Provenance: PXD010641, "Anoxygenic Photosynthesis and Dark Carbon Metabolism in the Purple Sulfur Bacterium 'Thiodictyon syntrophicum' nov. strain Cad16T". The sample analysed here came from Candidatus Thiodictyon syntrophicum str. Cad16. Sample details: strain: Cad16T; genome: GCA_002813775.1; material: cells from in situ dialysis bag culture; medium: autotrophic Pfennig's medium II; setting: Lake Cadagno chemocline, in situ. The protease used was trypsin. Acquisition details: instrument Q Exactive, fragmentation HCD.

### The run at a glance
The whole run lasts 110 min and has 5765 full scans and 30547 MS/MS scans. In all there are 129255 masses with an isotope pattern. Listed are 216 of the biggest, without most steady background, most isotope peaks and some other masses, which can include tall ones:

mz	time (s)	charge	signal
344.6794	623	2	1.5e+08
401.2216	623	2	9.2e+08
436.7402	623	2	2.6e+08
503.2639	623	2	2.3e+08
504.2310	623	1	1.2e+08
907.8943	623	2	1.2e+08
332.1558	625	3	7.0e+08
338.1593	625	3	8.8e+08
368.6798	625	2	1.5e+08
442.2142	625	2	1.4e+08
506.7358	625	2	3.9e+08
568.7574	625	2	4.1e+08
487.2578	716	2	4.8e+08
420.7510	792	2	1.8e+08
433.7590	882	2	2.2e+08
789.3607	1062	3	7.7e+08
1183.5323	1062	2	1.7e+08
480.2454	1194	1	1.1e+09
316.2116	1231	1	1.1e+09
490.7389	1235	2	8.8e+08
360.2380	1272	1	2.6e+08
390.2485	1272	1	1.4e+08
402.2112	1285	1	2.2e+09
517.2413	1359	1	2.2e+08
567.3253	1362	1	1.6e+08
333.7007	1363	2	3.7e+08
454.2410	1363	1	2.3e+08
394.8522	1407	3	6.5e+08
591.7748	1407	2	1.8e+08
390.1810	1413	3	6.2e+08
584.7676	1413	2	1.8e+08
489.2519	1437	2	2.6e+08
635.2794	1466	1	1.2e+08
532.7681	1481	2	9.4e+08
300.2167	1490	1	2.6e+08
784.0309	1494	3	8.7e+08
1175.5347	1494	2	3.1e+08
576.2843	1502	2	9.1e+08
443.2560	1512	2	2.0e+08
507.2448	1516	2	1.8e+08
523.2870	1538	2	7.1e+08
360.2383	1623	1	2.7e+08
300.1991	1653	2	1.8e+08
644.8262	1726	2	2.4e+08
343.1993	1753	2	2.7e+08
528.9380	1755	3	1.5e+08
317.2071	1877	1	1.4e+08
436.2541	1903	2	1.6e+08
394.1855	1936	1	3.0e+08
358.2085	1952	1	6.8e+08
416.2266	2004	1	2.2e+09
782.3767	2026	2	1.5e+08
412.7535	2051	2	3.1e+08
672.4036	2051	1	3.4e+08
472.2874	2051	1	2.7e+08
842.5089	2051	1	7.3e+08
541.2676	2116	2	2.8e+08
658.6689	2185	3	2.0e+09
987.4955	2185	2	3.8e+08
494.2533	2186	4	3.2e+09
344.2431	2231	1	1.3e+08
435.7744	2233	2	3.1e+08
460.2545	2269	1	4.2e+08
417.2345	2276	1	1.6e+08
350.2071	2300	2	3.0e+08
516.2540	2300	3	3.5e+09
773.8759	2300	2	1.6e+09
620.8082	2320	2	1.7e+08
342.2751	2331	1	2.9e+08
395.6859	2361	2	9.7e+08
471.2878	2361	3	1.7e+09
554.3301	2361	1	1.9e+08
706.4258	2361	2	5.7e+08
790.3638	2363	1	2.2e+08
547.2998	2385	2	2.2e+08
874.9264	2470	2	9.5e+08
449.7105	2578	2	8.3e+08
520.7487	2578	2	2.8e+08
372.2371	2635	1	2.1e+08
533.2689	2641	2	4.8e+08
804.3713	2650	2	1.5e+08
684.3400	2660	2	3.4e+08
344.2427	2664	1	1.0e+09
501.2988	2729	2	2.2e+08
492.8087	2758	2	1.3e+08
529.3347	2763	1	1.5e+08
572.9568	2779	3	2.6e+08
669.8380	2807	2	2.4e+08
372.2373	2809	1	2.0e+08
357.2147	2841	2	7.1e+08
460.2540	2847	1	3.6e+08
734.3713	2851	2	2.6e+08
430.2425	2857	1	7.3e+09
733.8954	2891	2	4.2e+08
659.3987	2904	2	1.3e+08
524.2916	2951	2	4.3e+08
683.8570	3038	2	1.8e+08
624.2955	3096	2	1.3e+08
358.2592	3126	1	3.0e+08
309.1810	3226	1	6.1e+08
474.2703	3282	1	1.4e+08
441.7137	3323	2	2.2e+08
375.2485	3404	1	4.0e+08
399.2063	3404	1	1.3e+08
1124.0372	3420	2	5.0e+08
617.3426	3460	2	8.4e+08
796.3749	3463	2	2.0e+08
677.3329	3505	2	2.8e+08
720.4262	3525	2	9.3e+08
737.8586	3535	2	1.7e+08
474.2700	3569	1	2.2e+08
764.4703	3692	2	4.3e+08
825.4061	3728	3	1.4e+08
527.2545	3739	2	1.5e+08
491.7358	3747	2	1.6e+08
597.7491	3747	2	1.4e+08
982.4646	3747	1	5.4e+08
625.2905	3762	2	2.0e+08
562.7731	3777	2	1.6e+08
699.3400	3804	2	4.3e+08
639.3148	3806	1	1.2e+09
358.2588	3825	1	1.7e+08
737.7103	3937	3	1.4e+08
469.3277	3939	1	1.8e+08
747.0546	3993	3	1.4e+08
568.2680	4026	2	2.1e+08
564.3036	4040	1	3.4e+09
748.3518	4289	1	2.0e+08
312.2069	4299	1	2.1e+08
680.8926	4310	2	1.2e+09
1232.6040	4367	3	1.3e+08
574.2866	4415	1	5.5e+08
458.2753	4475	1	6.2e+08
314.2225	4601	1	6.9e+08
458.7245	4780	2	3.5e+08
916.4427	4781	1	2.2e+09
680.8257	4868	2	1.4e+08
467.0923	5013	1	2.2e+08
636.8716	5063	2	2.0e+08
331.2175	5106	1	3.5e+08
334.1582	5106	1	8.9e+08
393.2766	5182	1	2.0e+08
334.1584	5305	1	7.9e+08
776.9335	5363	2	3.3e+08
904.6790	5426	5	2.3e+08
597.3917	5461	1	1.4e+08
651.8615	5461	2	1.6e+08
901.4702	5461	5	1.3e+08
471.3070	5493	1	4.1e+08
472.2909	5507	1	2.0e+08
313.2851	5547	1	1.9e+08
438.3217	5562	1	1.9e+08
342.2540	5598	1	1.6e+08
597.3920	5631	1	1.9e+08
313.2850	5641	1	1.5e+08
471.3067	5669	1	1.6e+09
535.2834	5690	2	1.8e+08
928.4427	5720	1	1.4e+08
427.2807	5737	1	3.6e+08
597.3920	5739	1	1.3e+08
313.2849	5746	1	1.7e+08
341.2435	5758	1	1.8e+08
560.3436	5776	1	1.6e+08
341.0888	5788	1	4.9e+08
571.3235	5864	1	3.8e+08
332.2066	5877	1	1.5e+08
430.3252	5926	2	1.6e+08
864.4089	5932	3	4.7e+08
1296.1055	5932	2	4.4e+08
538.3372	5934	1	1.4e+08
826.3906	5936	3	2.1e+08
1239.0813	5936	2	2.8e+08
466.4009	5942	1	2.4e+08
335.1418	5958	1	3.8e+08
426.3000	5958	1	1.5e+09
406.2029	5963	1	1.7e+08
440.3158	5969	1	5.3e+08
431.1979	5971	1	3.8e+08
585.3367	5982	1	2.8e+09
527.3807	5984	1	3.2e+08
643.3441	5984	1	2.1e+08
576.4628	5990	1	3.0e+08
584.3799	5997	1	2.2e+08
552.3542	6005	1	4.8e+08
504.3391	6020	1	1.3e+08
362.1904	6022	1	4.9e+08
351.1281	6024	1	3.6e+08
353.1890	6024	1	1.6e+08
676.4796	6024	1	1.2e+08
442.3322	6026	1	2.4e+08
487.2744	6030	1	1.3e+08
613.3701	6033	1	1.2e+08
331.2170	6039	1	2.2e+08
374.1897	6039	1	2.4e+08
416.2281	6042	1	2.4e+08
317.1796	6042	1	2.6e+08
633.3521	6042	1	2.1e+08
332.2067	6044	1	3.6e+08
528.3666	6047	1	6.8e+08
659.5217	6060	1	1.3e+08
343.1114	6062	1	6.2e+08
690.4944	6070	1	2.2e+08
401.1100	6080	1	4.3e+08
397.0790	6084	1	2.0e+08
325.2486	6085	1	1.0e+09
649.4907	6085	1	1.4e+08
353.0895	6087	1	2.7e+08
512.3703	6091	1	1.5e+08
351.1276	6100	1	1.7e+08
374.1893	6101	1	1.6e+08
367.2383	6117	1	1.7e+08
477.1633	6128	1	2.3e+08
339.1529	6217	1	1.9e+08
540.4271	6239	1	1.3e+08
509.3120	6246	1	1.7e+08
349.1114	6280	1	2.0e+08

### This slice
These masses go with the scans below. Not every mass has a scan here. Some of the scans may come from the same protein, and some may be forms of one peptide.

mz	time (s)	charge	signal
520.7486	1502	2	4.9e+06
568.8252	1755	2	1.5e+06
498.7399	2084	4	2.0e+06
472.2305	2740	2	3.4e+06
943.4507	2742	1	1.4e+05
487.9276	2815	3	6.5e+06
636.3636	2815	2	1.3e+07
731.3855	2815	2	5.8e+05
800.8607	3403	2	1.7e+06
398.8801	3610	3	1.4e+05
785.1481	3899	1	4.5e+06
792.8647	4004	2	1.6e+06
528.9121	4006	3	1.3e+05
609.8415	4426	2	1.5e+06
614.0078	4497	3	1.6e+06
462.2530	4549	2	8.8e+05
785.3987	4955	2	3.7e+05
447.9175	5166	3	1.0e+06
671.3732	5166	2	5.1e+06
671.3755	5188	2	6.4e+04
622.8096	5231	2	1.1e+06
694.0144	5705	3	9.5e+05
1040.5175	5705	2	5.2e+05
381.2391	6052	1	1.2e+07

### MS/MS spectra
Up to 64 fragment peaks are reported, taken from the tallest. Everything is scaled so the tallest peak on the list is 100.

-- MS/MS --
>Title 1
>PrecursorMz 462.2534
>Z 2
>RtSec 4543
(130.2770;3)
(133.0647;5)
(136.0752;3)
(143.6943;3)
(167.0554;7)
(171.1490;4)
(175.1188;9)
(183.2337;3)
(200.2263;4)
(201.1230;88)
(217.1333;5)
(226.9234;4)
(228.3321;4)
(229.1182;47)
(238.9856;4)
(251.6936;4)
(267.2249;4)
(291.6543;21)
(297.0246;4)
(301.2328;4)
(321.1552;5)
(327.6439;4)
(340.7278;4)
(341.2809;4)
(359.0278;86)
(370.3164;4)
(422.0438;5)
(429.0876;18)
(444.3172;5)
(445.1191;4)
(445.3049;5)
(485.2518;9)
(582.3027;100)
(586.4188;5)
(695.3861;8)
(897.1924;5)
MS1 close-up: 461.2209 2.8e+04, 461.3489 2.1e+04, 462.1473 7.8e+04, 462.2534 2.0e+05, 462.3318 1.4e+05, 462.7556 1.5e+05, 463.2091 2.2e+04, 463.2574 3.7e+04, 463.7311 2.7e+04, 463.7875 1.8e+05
ID: DLLPFYR
Certainty: probable, 95%
Alternatives: n/a
Protein: Magnesium-protoporphyrin IX monomethyl ester anaerobic oxidative cyclase (THSYN_31385, A0A2K8UIS9, Candidatus Thiodictyon)
Explained peaks:
* 136.0752 = immonium Y
* 175.1188 = y1
* 201.1230 = a2
* 229.1182 = b2
* 291.6543 = y4^2
* 321.1552 = y2-17
* 485.2518 = y3
* 582.3027 = y4
* 695.3861 = y5

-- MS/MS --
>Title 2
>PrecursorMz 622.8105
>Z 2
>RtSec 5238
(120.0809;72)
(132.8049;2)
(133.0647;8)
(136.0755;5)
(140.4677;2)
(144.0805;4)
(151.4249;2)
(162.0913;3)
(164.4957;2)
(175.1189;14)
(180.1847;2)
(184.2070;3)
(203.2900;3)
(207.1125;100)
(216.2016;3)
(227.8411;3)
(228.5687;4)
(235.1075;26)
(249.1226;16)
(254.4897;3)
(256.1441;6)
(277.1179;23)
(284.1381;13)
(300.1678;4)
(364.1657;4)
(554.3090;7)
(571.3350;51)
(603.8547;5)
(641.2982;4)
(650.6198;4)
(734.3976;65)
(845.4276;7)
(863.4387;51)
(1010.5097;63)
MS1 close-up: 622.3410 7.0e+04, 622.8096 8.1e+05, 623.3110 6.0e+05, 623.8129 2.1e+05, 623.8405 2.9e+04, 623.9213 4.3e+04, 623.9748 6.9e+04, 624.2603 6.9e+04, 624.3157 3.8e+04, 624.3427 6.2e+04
ID: SFFEYPWIR
Certainty: secure, 99%
Alternatives: n/a
Protein: Magnesium-protoporphyrin IX monomethyl ester anaerobic oxidative cyclase (THSYN_31385, A0A2K8UIS9, Candidatus Thiodictyon)
Explained peaks:
* 120.0809 = immonium F
* 136.0755 = immonium Y
* 175.1189 = y1
* 207.1125 = a2
* 235.1075 = b2
* 249.1226 = internal FE-28
* 256.1441 = internal PW-28
* 277.1179 = internal FE
* 284.1381 = internal PW
* 300.1678 = internal WI
* 364.1657 = b3-18
* 554.3090 = y4-17
* 571.3350 = y4
* 734.3976 = y5
* 845.4276 = y6-18
* 863.4387 = y6
* 1010.5097 = y7

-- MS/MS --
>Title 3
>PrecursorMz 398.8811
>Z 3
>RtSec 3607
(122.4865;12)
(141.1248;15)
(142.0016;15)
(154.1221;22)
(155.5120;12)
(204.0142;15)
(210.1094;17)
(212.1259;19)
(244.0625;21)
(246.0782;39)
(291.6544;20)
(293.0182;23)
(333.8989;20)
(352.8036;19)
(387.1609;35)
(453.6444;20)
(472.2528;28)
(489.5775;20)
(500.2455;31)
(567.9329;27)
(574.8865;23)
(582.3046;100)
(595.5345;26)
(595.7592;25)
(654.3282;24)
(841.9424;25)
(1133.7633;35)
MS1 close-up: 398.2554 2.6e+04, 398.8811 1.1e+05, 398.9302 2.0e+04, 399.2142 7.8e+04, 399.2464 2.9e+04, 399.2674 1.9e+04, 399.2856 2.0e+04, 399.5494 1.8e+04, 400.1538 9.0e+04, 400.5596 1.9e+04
Against scan 1, this peptide measures about 271.13 Da heavier. Recurring here: scan 1's y4 and y4^2. Shifted by that mass: that scan's b2 to 500.2455 (b4 here).
ID: DRDLLPFYR
Certainty: probable, 90%
Alternatives: n/a
Protein: Magnesium-protoporphyrin IX monomethyl ester anaerobic oxidative cyclase (THSYN_31385, A0A2K8UIS9, Candidatus Thiodictyon)
Explained peaks:
* 291.6544 = y4^2
* 387.1609 = b3
* 472.2528 = a4
* 500.2455 = b4
* 582.3046 = y4

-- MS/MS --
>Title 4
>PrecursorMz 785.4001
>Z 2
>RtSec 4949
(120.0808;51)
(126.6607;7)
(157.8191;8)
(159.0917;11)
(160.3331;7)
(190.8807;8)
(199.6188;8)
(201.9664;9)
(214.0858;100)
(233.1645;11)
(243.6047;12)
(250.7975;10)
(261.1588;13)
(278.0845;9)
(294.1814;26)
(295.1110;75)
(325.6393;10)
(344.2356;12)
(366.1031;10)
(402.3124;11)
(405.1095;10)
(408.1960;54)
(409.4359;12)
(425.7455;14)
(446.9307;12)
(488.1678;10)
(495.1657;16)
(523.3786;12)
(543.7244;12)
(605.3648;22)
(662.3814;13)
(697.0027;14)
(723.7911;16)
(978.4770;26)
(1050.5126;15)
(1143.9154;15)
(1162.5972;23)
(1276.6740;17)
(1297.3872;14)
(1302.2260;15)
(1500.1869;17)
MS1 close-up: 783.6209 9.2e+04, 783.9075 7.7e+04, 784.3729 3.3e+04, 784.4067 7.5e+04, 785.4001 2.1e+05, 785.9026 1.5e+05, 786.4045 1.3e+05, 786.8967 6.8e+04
ID: FM(ox)ILADEEPTIFK
Certainty: probable, 90%
Alternatives: n/a
Protein: Magnesium-protoporphyrin IX monomethyl ester anaerobic oxidative cyclase (THSYN_31385, A0A2K8UIS9, Candidatus Thiodictyon)
Explained peaks:
* 120.0808 = immonium F
* 294.1814 = y2
* 295.1110 = b2
* 408.1960 = b3
* 605.3648 = y5
* 978.4770 = y8
* 1162.5972 = y10

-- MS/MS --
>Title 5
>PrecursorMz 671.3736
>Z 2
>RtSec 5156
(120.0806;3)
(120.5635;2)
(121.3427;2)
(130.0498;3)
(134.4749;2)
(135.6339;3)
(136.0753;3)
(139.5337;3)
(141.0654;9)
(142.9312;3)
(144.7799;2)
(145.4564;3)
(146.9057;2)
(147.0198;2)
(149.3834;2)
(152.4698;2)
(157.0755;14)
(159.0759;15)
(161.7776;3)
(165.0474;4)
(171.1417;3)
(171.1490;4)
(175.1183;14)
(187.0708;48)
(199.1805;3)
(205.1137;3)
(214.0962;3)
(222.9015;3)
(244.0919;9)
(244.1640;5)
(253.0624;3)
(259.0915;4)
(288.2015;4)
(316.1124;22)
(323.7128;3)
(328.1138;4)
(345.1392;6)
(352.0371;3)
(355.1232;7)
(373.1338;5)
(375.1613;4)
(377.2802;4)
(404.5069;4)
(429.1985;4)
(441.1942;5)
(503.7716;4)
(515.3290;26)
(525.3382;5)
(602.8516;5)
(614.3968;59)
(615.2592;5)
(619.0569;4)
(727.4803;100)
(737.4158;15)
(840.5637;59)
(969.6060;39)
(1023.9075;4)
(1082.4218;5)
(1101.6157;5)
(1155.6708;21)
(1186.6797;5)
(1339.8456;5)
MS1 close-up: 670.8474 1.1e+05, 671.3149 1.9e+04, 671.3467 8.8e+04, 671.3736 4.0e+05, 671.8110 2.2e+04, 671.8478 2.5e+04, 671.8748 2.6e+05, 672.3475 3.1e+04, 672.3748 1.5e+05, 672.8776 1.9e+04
ID: GEGEEIIVNLLR
Certainty: secure, 99%
Alternatives: n/a
Protein: Magnesium-protoporphyrin IX monomethyl ester anaerobic oxidative cyclase (THSYN_31385, A0A2K8UIS9, Candidatus Thiodictyon)
Explained peaks:
* 159.0759 = a2
* 175.1183 = y1
* 187.0708 = b2
* 244.0919 = b3
* 259.0915 = internal EE
* 288.2015 = y2
* 316.1124 = internal EGE
* 345.1392 = a4
* 355.1232 = b4-18
* 373.1338 = b4
* 429.1985 = internal GEEI
* 515.3290 = y4
* 614.3968 = y5
* 615.2592 = b6
* 727.4803 = y6
* 840.5637 = y7
* 969.6060 = y8
* 1155.6708 = y10

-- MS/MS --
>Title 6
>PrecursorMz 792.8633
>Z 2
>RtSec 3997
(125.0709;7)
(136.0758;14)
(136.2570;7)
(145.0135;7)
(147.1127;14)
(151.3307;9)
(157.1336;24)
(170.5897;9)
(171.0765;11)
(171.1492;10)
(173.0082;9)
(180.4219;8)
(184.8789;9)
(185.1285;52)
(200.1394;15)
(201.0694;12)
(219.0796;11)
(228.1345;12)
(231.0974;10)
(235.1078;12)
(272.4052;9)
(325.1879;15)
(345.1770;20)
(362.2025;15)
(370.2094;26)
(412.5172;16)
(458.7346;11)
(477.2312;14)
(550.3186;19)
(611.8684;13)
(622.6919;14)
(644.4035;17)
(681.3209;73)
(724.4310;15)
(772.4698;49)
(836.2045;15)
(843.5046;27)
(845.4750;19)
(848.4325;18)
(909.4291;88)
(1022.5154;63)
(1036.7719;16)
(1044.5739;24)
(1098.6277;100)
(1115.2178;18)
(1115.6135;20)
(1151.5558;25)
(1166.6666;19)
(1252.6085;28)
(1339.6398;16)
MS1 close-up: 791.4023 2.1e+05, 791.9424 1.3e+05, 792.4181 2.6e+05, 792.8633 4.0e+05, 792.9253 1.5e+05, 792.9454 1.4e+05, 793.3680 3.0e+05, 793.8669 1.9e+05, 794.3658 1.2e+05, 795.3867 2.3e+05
ID: GGMSTEIDLGFDQSK
Certainty: secure, 99%
Alternatives: n/a
Protein: Magnesium-protoporphyrin IX monomethyl ester anaerobic oxidative cyclase (THSYN_31385, A0A2K8UIS9, Candidatus Thiodictyon)
Explained peaks:
* 147.1127 = y1
* 345.1770 = y3-17
* 362.2025 = y3
* 477.2312 = y4
* 681.3209 = y6
* 909.4291 = y8
* 1022.5154 = y9
* 1151.5558 = y10
* 1252.6085 = y11
* 1339.6398 = y12

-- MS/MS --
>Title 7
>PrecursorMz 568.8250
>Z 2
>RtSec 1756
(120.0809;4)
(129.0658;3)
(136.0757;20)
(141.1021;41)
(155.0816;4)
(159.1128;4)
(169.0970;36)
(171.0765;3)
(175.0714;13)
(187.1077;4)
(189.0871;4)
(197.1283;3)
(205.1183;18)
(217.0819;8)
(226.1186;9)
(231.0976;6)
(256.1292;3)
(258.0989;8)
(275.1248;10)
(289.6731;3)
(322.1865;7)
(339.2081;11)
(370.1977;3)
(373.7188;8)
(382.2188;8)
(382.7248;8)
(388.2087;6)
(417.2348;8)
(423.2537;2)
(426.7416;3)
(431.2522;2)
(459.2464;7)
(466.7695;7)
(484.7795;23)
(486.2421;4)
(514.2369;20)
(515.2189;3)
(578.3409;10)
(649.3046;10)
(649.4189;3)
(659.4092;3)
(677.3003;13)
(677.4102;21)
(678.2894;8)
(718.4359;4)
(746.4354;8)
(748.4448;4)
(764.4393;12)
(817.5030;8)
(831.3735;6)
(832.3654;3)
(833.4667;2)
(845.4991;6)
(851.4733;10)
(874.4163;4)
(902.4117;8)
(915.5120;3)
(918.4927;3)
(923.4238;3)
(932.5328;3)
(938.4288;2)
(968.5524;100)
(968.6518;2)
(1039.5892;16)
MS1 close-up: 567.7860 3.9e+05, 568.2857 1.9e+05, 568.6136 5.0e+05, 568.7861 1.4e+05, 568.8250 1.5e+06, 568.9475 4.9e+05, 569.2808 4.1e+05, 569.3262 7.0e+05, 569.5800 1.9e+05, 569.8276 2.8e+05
ID: PAPQRPVVSSV
Certainty: secure, 98%
Alternatives: n/a
Protein: Magnesium-protoporphyrin IX monomethyl ester anaerobic oxidative cyclase (THSYN_31385, A0A2K8UIS9, Candidatus Thiodictyon)
Explained peaks:
* 141.1021 = a2
* 169.0970 = b2
* 175.0714 = internal SS
* 187.1077 = y2-18
* 197.1283 = internal PV
* 205.1183 = y2
* 226.1186 = internal PQ
* 373.7188 = b7^2
* 382.2188 = internal PQR
* 423.2537 = b8^2
* 466.7695 = b9^2
* 484.7795 = y9^2
* 578.3409 = internal PQRPV
* 677.4102 = internal PQRPVV
* 718.4359 = a7
* 746.4354 = b7
* 817.5030 = a8
* 845.4991 = b8
* 915.5120 = b9-17
* 932.5328 = b9
* 968.5524 = y9
* 1039.5892 = y10

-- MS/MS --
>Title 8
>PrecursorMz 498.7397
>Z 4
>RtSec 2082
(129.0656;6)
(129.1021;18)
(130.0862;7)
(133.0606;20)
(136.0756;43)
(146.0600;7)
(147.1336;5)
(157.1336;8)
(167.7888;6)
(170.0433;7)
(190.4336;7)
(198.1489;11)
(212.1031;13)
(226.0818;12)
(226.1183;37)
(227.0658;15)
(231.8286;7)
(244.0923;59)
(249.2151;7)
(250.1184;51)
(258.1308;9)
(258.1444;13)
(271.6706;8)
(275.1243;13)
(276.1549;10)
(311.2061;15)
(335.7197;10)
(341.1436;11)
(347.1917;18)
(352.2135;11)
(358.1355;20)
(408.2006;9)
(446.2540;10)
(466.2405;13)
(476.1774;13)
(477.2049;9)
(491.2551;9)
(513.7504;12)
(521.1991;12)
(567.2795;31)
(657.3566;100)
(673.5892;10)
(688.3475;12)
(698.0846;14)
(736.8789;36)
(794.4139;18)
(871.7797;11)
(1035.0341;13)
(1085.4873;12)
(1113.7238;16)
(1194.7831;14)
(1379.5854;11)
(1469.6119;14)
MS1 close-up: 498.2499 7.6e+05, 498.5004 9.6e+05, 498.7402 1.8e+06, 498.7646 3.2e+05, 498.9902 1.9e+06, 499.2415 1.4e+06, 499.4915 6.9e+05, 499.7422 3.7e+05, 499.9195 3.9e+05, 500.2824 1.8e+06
ID: no confident match

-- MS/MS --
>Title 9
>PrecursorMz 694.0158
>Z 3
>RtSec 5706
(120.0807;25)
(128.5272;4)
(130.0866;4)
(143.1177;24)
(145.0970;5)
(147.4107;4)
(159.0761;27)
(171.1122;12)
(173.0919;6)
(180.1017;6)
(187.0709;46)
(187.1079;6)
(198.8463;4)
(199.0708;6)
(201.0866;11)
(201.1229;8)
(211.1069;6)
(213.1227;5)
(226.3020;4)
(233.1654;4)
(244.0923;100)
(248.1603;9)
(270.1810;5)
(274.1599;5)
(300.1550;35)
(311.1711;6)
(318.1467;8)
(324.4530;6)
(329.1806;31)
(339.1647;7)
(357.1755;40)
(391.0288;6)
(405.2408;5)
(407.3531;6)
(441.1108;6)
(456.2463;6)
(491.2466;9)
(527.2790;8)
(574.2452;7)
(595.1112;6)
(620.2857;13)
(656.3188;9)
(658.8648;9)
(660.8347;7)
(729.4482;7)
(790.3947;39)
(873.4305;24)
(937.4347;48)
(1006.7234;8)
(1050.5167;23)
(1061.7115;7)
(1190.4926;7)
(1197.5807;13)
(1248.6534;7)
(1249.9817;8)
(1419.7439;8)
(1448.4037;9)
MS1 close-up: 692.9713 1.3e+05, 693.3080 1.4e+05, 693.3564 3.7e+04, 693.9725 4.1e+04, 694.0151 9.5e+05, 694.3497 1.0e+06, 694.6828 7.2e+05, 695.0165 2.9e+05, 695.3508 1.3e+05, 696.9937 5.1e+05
ID: DAGIVAEVQFIM(ox)GLENETK
Certainty: secure, 99%
Alternatives: n/a
Protein: Magnesium-protoporphyrin IX monomethyl ester anaerobic oxidative cyclase (THSYN_31385, A0A2K8UIS9, Candidatus Thiodictyon)
Explained peaks:
* 120.0807 = immonium F
* 130.0866 = y1-17
* 143.1177 = internal GI-28
* 159.0761 = a2
* 171.1122 = internal GI
* 173.0919 = internal AE-28
* 180.1017 = y3-18^2
* 187.0709 = b2
* 201.0866 = internal AE
* 244.0923 = b3
* 248.1603 = y2
* 270.1810 = internal GIV
* 300.1550 = internal VAE
* 318.1467 = internal IM(ox)G
* 329.1806 = a4
* 339.1647 = b4-18
* 357.1755 = b4
* 456.2463 = b5
* 491.2466 = y4
* 527.2790 = b6
* 620.2857 = y5
* 656.3188 = b7
* 790.3947 = y7
* 873.4305 = y8-64
* 937.4347 = y8
* 1050.5167 = y9
* 1197.5807 = y10

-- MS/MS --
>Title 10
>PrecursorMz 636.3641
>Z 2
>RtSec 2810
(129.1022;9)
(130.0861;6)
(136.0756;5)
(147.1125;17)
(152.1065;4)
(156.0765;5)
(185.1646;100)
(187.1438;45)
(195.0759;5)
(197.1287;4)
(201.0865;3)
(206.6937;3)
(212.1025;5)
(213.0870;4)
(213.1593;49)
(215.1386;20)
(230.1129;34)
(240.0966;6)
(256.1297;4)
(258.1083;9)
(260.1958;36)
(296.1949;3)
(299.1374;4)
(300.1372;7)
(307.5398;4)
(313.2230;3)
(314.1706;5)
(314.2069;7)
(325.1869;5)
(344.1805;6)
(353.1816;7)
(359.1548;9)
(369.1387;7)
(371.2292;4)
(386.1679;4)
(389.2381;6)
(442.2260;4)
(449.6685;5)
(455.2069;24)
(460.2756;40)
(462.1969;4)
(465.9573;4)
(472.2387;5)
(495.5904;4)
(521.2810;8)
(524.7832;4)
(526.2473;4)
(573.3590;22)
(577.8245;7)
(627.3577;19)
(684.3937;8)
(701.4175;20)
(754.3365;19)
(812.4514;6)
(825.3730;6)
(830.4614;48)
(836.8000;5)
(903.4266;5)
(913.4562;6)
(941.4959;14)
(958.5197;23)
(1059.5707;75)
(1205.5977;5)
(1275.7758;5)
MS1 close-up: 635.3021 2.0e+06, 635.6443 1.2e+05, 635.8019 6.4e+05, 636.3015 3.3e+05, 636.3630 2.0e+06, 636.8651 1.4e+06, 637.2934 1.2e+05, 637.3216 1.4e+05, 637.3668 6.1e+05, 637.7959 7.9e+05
ID: VLTQEQIAELK
Certainty: secure, 99%
Alternatives: n/a
Protein: Magnesium-protoporphyrin IX monomethyl ester anaerobic oxidative cyclase (THSYN_31385, A0A2K8UIS9, Candidatus Thiodictyon)
Explained peaks:
* 129.1022 = y1-18
* 130.0861 = y1-17
* 147.1125 = y1
* 185.1646 = a2
* 187.1438 = internal LT-28
* 197.1287 = internal LT-18
* 201.0865 = internal AE
* 212.1025 = internal TQ-18
* 213.1593 = b2
* 215.1386 = internal LT
* 230.1129 = internal TQ
* 240.0966 = internal QE-18
* 258.1083 = internal QE
* 260.1958 = y2
* 296.1949 = b3-18
* 314.1706 = internal IAE
* 314.2069 = b3
* 359.1548 = internal TQE
* 371.2292 = y3-18
* 386.1679 = internal QEQ
* 389.2381 = y3
* 442.2260 = internal EQIA
* 460.2756 = y4
* 472.2387 = internal LTQE
* 521.2810 = y9-18^2
* 573.3590 = y5
* 577.8245 = y10-18^2
* 627.3577 = precursor-18^2
* 684.3937 = y6-17
* 701.4175 = y6
* 812.4514 = b7
* 830.4614 = y7
* 941.4959 = y8-17
* 958.5197 = y8
* 1059.5707 = y9

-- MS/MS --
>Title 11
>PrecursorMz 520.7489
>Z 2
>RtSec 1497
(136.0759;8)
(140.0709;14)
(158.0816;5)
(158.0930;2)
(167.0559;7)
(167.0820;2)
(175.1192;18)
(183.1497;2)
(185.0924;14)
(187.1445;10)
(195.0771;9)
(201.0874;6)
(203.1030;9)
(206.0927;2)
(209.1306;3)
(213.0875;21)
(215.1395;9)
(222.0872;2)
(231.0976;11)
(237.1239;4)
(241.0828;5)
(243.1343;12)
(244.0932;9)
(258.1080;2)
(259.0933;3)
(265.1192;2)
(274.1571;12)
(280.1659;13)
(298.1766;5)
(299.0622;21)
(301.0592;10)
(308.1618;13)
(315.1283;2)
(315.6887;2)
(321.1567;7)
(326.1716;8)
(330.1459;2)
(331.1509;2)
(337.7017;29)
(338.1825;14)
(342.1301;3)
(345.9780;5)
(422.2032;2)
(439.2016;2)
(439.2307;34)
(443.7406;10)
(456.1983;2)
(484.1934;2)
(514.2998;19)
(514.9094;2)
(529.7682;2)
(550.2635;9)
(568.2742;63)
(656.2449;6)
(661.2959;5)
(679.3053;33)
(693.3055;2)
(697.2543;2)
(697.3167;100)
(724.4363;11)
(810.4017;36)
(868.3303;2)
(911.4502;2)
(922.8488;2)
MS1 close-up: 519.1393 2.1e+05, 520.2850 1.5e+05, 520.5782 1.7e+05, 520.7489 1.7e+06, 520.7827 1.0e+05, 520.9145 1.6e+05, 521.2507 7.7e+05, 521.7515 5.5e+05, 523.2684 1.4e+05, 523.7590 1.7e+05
ID: ETIEETYR
Certainty: secure, 99%
Alternatives: n/a
Protein: Magnesium-protoporphyrin IX monomethyl ester anaerobic oxidative cyclase (THSYN_31385, A0A2K8UIS9, Candidatus Thiodictyon)
Explained peaks:
* 136.0759 = immonium Y
* 158.0930 = y1-17
* 175.1192 = y1
* 187.1445 = internal TI-28
* 203.1030 = a2
* 213.0875 = b2-18
* 215.1395 = internal TI
* 231.0976 = b2
* 237.1239 = internal TY-28
* 241.0828 = internal EE-18
* 243.1343 = internal IE
* 259.0933 = internal EE
* 265.1192 = internal TY
* 321.1567 = y2-17
* 326.1716 = b3-18
* 338.1825 = y2
* 422.2032 = y3-17
* 439.2307 = y3
* 550.2635 = y4-18
* 568.2742 = y4
* 679.3053 = y5-18
* 697.3167 = y5
* 810.4017 = y6
* 911.4502 = y7

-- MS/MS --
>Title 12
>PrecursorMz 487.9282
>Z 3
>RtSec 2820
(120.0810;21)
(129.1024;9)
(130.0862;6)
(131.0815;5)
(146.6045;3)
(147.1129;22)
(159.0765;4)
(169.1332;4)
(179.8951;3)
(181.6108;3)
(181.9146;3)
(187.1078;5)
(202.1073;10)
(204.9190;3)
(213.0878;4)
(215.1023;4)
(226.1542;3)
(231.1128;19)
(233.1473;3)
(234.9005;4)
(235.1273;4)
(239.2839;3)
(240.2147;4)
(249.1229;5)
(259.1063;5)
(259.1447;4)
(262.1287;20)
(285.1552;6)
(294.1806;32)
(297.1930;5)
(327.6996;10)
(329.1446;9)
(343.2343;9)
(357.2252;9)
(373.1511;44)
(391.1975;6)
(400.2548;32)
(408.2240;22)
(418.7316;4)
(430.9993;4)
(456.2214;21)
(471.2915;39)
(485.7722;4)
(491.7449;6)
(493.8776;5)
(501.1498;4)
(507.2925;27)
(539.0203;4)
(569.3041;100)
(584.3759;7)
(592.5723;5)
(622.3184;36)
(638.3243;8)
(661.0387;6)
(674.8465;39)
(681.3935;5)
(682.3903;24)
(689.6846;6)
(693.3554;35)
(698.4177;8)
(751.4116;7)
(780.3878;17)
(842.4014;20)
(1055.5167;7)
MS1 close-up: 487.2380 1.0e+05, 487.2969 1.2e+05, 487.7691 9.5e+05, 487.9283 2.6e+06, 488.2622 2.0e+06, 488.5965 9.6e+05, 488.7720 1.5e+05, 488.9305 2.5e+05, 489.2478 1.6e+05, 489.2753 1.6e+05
ID: ISRPDLSADVNFK
Certainty: secure, 99%
Alternatives: n/a
Protein: Magnesium-protoporphyrin IX monomethyl ester anaerobic oxidative cyclase (THSYN_31385, A0A2K8UIS9, Candidatus Thiodictyon)
Explained peaks:
* 120.0810 = immonium F
* 129.1024 = y1-18
* 130.0862 = y1-17
* 131.0815 = internal SA-28
* 147.1129 = y1
* 159.0765 = internal SA
* 187.1078 = internal DV-28
* 213.0878 = internal PD
* 215.1023 = internal DV
* 285.1552 = b5^2
* 294.1806 = y2
* 329.1446 = internal DVN
* 357.2252 = b3
* 391.1975 = y3-17
* 408.2240 = y3
* 456.2214 = internal SRPD
* 507.2925 = y4
* 569.3041 = b5
* 622.3184 = y5
* 674.8465 = y12^2
* 682.3903 = b6
* 693.3554 = y6
* 751.4116 = b7-18
* 780.3878 = y7

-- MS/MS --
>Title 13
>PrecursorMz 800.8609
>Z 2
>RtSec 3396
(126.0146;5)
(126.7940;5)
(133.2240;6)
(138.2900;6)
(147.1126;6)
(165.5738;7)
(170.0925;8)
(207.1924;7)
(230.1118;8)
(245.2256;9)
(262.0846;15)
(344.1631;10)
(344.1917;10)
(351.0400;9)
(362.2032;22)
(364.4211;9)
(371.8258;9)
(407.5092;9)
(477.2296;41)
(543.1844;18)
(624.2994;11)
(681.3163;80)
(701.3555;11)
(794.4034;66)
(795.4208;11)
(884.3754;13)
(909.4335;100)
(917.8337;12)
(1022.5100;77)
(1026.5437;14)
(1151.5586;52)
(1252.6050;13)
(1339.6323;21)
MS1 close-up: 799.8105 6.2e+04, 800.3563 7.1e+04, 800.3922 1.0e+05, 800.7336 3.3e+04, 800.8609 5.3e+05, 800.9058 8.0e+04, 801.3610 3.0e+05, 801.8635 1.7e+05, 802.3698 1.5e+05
Relative to scan 6, the neutral mass is about 16.00 Da heavier. Recurring here: that scan's y3, y4, y6, y8, y9, y10, y11 and y12.
ID: GGM(ox)STEIDLGFDQSK
Certainty: secure, 99%
Alternatives: n/a
Protein: Magnesium-protoporphyrin IX monomethyl ester anaerobic oxidative cyclase (THSYN_31385, A0A2K8UIS9, Candidatus Thiodictyon)
Explained peaks:
* 147.1126 = y1
* 262.0846 = b3
* 344.1917 = y3-18
* 362.2032 = y3
* 477.2296 = y4
* 624.2994 = y5
* 681.3163 = y6
* 794.4034 = y7
* 909.4335 = y8
* 1022.5100 = y9
* 1151.5586 = y10
* 1252.6050 = y11
* 1339.6323 = y12

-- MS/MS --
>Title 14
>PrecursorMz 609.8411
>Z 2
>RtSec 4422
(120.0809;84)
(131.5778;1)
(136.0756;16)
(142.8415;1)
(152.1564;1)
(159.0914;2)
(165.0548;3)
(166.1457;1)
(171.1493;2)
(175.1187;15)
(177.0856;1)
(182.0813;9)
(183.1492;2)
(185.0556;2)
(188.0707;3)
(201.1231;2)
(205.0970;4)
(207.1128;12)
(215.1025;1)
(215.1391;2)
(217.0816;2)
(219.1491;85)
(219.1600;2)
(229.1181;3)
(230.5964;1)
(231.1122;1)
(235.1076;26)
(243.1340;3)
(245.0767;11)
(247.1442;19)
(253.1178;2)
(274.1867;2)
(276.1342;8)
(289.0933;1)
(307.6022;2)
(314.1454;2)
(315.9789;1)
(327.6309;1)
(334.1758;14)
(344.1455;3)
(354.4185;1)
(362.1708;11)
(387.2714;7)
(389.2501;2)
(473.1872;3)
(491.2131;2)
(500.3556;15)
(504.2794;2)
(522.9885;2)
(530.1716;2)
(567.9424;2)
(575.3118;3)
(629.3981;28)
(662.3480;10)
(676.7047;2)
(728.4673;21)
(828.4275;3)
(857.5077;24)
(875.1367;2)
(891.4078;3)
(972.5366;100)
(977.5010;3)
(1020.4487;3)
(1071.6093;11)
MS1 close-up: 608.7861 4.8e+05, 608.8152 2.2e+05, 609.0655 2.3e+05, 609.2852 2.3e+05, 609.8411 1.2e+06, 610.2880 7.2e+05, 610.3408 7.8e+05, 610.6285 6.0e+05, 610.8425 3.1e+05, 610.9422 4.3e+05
ID: FVDEVEILVR
Certainty: secure, 99%
Alternatives: n/a
Protein: Magnesium-protoporphyrin IX monomethyl ester anaerobic oxidative cyclase (THSYN_31385, A0A2K8UIS9, Candidatus Thiodictyon)
Explained peaks:
* 120.0809 = immonium F
* 175.1187 = y1
* 201.1231 = internal EV-28
* 215.1025 = internal VD
* 215.1391 = internal EI-28
* 217.0816 = internal DE-28
* 219.1491 = a2
* 229.1181 = internal EV
* 243.1340 = internal EI
* 245.0767 = internal DE
* 247.1442 = b2
* 274.1867 = y2
* 334.1758 = a3
* 344.1455 = internal VDE
* 362.1708 = b3
* 387.2714 = y3
* 473.1872 = internal DEVE
* 491.2131 = b4
* 500.3556 = y4
* 629.3981 = y5
* 728.4673 = y6
* 857.5077 = y7
* 972.5366 = y8
* 1071.6093 = y9

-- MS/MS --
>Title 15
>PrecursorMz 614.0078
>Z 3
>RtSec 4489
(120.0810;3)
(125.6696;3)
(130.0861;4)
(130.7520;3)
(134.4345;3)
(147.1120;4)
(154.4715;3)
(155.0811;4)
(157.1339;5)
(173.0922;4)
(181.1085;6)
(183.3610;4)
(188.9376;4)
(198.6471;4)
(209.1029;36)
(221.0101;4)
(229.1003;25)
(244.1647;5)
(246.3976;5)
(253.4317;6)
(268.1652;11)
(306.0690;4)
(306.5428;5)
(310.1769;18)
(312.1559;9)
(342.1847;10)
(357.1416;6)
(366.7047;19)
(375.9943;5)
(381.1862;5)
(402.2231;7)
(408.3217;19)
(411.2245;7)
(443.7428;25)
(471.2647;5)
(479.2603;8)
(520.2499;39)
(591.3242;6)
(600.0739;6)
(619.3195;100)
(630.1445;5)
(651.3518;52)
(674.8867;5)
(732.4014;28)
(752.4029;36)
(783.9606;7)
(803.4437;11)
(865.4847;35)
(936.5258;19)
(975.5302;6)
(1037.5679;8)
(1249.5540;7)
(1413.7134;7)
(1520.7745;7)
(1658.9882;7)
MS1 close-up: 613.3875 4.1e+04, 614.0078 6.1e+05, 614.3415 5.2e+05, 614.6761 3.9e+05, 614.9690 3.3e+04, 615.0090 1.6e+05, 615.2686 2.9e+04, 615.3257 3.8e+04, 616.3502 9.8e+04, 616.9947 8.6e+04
ID: HAPDVVLATAITPMIYK
Certainty: secure, 99%
Alternatives: n/a
Protein: Magnesium-protoporphyrin IX monomethyl ester anaerobic oxidative cyclase (THSYN_31385, A0A2K8UIS9, Candidatus Thiodictyon)
Explained peaks:
* 130.0861 = y1-17
* 147.1120 = y1
* 155.0811 = internal AT-18
* 173.0922 = internal AT
* 181.1085 = a2
* 209.1029 = b2
* 229.1003 = internal PM
* 310.1769 = y2
* 312.1559 = internal PDV
* 342.1847 = internal PMI
* 366.7047 = b7^2
* 402.2231 = b8^2
* 411.2245 = internal PDVV
* 443.7428 = b9-18^2
* 479.2603 = b10-18^2
* 520.2499 = b5
* 591.3242 = a6
* 619.3195 = b6
* 651.3518 = y5
* 732.4014 = b7
* 752.4029 = y6
* 803.4437 = b8
* 865.4847 = y7
* 936.5258 = y8
* 975.5302 = b10
* 1037.5679 = y9

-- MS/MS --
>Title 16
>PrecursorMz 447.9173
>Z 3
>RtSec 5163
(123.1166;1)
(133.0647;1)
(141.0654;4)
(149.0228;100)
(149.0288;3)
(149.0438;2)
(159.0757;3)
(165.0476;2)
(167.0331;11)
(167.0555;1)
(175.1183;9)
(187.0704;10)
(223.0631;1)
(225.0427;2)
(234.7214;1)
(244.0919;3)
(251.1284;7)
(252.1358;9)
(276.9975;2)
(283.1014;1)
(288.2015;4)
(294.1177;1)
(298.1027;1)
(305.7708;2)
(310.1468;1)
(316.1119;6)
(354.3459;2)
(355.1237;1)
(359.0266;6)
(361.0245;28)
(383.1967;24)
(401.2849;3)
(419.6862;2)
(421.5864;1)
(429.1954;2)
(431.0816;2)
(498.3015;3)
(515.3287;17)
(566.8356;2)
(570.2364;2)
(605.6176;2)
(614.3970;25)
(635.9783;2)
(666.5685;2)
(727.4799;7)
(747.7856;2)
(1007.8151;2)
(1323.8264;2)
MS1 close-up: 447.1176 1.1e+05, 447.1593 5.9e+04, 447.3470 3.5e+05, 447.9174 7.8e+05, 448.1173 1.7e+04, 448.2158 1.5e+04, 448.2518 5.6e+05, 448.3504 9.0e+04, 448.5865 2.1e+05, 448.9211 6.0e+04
Same neutral mass as scan 5, at another charge and at about the same time. Shared peaks include scan 5's b2, b3, y1, y2, y4, y5 and y6.
ID: GEGEEIIVNLLR
Certainty: secure, 99%
Alternatives: n/a
Protein: Magnesium-protoporphyrin IX monomethyl ester anaerobic oxidative cyclase (THSYN_31385, A0A2K8UIS9, Candidatus Thiodictyon)
Explained peaks:
* 159.0757 = a2
* 175.1183 = y1
* 187.0704 = b2
* 244.0919 = b3
* 288.2015 = y2
* 298.1027 = internal EGE-18
* 316.1119 = internal EGE
* 355.1237 = b4-18
* 401.2849 = y3
* 429.1954 = internal GEEI
* 498.3015 = y4-17
* 515.3287 = y4
* 614.3970 = y5
* 727.4799 = y6

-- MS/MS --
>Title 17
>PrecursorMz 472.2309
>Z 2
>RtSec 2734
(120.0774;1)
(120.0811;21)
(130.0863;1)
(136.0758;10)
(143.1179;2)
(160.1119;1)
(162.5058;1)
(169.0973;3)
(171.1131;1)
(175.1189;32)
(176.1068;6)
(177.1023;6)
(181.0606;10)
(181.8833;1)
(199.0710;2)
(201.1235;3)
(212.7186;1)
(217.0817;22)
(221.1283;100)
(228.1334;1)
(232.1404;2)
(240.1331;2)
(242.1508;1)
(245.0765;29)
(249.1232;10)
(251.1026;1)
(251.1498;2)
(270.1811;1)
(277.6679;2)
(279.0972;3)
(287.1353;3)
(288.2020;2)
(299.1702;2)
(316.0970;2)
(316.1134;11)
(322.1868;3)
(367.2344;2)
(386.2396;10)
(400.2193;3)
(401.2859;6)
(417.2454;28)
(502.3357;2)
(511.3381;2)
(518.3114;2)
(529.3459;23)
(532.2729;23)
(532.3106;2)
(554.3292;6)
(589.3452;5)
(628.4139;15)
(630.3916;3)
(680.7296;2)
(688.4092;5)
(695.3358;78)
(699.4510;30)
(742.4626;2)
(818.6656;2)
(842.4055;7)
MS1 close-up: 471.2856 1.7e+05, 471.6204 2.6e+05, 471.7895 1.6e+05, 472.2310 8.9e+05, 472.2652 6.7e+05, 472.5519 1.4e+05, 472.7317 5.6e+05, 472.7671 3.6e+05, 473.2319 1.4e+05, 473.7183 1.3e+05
ID: TFYDLER
Certainty: secure, 99%
Alternatives: n/a
Protein: Magnesium-protoporphyrin IX monomethyl ester anaerobic oxidative cyclase (THSYN_31385, A0A2K8UIS9, Candidatus Thiodictyon)
Explained peaks:
* 120.0811 = immonium F
* 136.0758 = immonium Y
* 175.1189 = y1
* 221.1283 = a2
* 249.1232 = b2
* 251.1026 = internal YD-28
* 279.0972 = internal YD
* 287.1353 = y2-17
* 400.2193 = y3-17
* 417.2454 = y3
* 532.2729 = y4
* 695.3358 = y5
* 842.4055 = y6
Likely interfering peptide: LHAPVAVVAPAPAAK (3+), giving b2 251.1498, b3 322.1868, y4 386.2396, b5 518.3114, y6 554.3292, b6 589.3452, b7 688.4092

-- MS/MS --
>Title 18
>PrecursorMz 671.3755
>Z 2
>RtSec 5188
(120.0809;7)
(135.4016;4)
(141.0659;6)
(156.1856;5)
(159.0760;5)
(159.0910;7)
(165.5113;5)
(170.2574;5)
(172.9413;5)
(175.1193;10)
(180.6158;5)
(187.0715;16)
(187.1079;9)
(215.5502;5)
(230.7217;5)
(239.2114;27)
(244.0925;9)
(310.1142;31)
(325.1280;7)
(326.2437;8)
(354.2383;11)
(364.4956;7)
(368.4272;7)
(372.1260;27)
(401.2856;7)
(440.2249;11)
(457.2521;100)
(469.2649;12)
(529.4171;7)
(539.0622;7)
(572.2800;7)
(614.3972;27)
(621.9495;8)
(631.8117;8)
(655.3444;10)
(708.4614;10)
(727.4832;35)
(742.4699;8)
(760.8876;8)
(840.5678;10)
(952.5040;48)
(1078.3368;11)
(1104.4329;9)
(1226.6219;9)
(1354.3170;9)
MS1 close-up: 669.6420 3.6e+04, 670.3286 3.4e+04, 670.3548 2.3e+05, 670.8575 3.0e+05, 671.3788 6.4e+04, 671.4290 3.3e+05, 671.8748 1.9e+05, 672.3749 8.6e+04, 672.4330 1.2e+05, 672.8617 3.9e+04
The same precursor as scan 5. Recurring here: that scan's b2, b3, y1, y5, y6 and y7.
ID: GEGEEIIVNLLR
Certainty: secure, 99%
Alternatives: n/a
Protein: Magnesium-protoporphyrin IX monomethyl ester anaerobic oxidative cyclase (THSYN_31385, A0A2K8UIS9, Candidatus Thiodictyon)
Explained peaks:
* 159.0760 = a2
* 175.1193 = y1
* 187.0715 = b2
* 244.0925 = b3
* 326.2437 = internal IIV
* 401.2856 = y3
* 614.3972 = y5
* 727.4832 = y6
* 840.5678 = y7

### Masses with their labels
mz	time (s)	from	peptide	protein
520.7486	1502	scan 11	ETIEETYR	Magnesium-protoporphyrin IX monomethyl ester anaerobic oxidative cyclase (A0A2K8UIS9)
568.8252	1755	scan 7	PAPQRPVVSSV	Magnesium-protoporphyrin IX monomethyl ester anaerobic oxidative cyclase (A0A2K8UIS9)
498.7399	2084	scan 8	no label	-
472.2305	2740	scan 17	TFYDLER	Magnesium-protoporphyrin IX monomethyl ester anaerobic oxidative cyclase (A0A2K8UIS9)
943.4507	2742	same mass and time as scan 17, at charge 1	TFYDLER	Magnesium-protoporphyrin IX monomethyl ester anaerobic oxidative cyclase (A0A2K8UIS9)
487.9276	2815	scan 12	ISRPDLSADVNFK	Magnesium-protoporphyrin IX monomethyl ester anaerobic oxidative cyclase (A0A2K8UIS9)
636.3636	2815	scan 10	VLTQEQIAELK	Magnesium-protoporphyrin IX monomethyl ester anaerobic oxidative cyclase (A0A2K8UIS9)
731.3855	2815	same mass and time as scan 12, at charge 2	ISRPDLSADVNFK	Magnesium-protoporphyrin IX monomethyl ester anaerobic oxidative cyclase (A0A2K8UIS9)
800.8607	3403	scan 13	GGM(ox)STEIDLGFDQSK	Magnesium-protoporphyrin IX monomethyl ester anaerobic oxidative cyclase (A0A2K8UIS9)
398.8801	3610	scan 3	DRDLLPFYR	Magnesium-protoporphyrin IX monomethyl ester anaerobic oxidative cyclase (A0A2K8UIS9)
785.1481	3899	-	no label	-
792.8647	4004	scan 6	GGMSTEIDLGFDQSK	Magnesium-protoporphyrin IX monomethyl ester anaerobic oxidative cyclase (A0A2K8UIS9)
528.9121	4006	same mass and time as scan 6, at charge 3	GGMSTEIDLGFDQSK	Magnesium-protoporphyrin IX monomethyl ester anaerobic oxidative cyclase (A0A2K8UIS9)
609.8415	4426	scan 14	FVDEVEILVR	Magnesium-protoporphyrin IX monomethyl ester anaerobic oxidative cyclase (A0A2K8UIS9)
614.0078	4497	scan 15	HAPDVVLATAITPMIYK	Magnesium-protoporphyrin IX monomethyl ester anaerobic oxidative cyclase (A0A2K8UIS9)
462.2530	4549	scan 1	DLLPFYR	Magnesium-protoporphyrin IX monomethyl ester anaerobic oxidative cyclase (A0A2K8UIS9)
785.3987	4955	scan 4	FM(ox)ILADEEPTIFK	Magnesium-protoporphyrin IX monomethyl ester anaerobic oxidative cyclase (A0A2K8UIS9)
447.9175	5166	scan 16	GEGEEIIVNLLR	Magnesium-protoporphyrin IX monomethyl ester anaerobic oxidative cyclase (A0A2K8UIS9)
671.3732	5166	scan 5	GEGEEIIVNLLR	Magnesium-protoporphyrin IX monomethyl ester anaerobic oxidative cyclase (A0A2K8UIS9)
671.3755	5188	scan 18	GEGEEIIVNLLR	Magnesium-protoporphyrin IX monomethyl ester anaerobic oxidative cyclase (A0A2K8UIS9)
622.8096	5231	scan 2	SFFEYPWIR	Magnesium-protoporphyrin IX monomethyl ester anaerobic oxidative cyclase (A0A2K8UIS9)
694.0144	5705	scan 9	DAGIVAEVQFIM(ox)GLENETK	Magnesium-protoporphyrin IX monomethyl ester anaerobic oxidative cyclase (A0A2K8UIS9)
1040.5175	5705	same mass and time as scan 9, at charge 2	DAGIVAEVQFIM(ox)GLENETK	Magnesium-protoporphyrin IX monomethyl ester anaerobic oxidative cyclase (A0A2K8UIS9)
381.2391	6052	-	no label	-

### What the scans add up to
- Scans 1, 2, 3, 4, 5, 6, 7, 9, 10, 11, 12, 13, 14, 15, 16, 17 and 18: 14 peptides of Magnesium-protoporphyrin IX monomethyl ester anaerobic oxidative cyclase (THSYN_31385, A0A2K8UIS9, Candidatus Thiodictyon). These scans cover residues 63-79, 123-134, 229-238, 244-256, 287-295, 335-361, 433-441, 464-470, 475-513 and 543-553 of its 553 residues.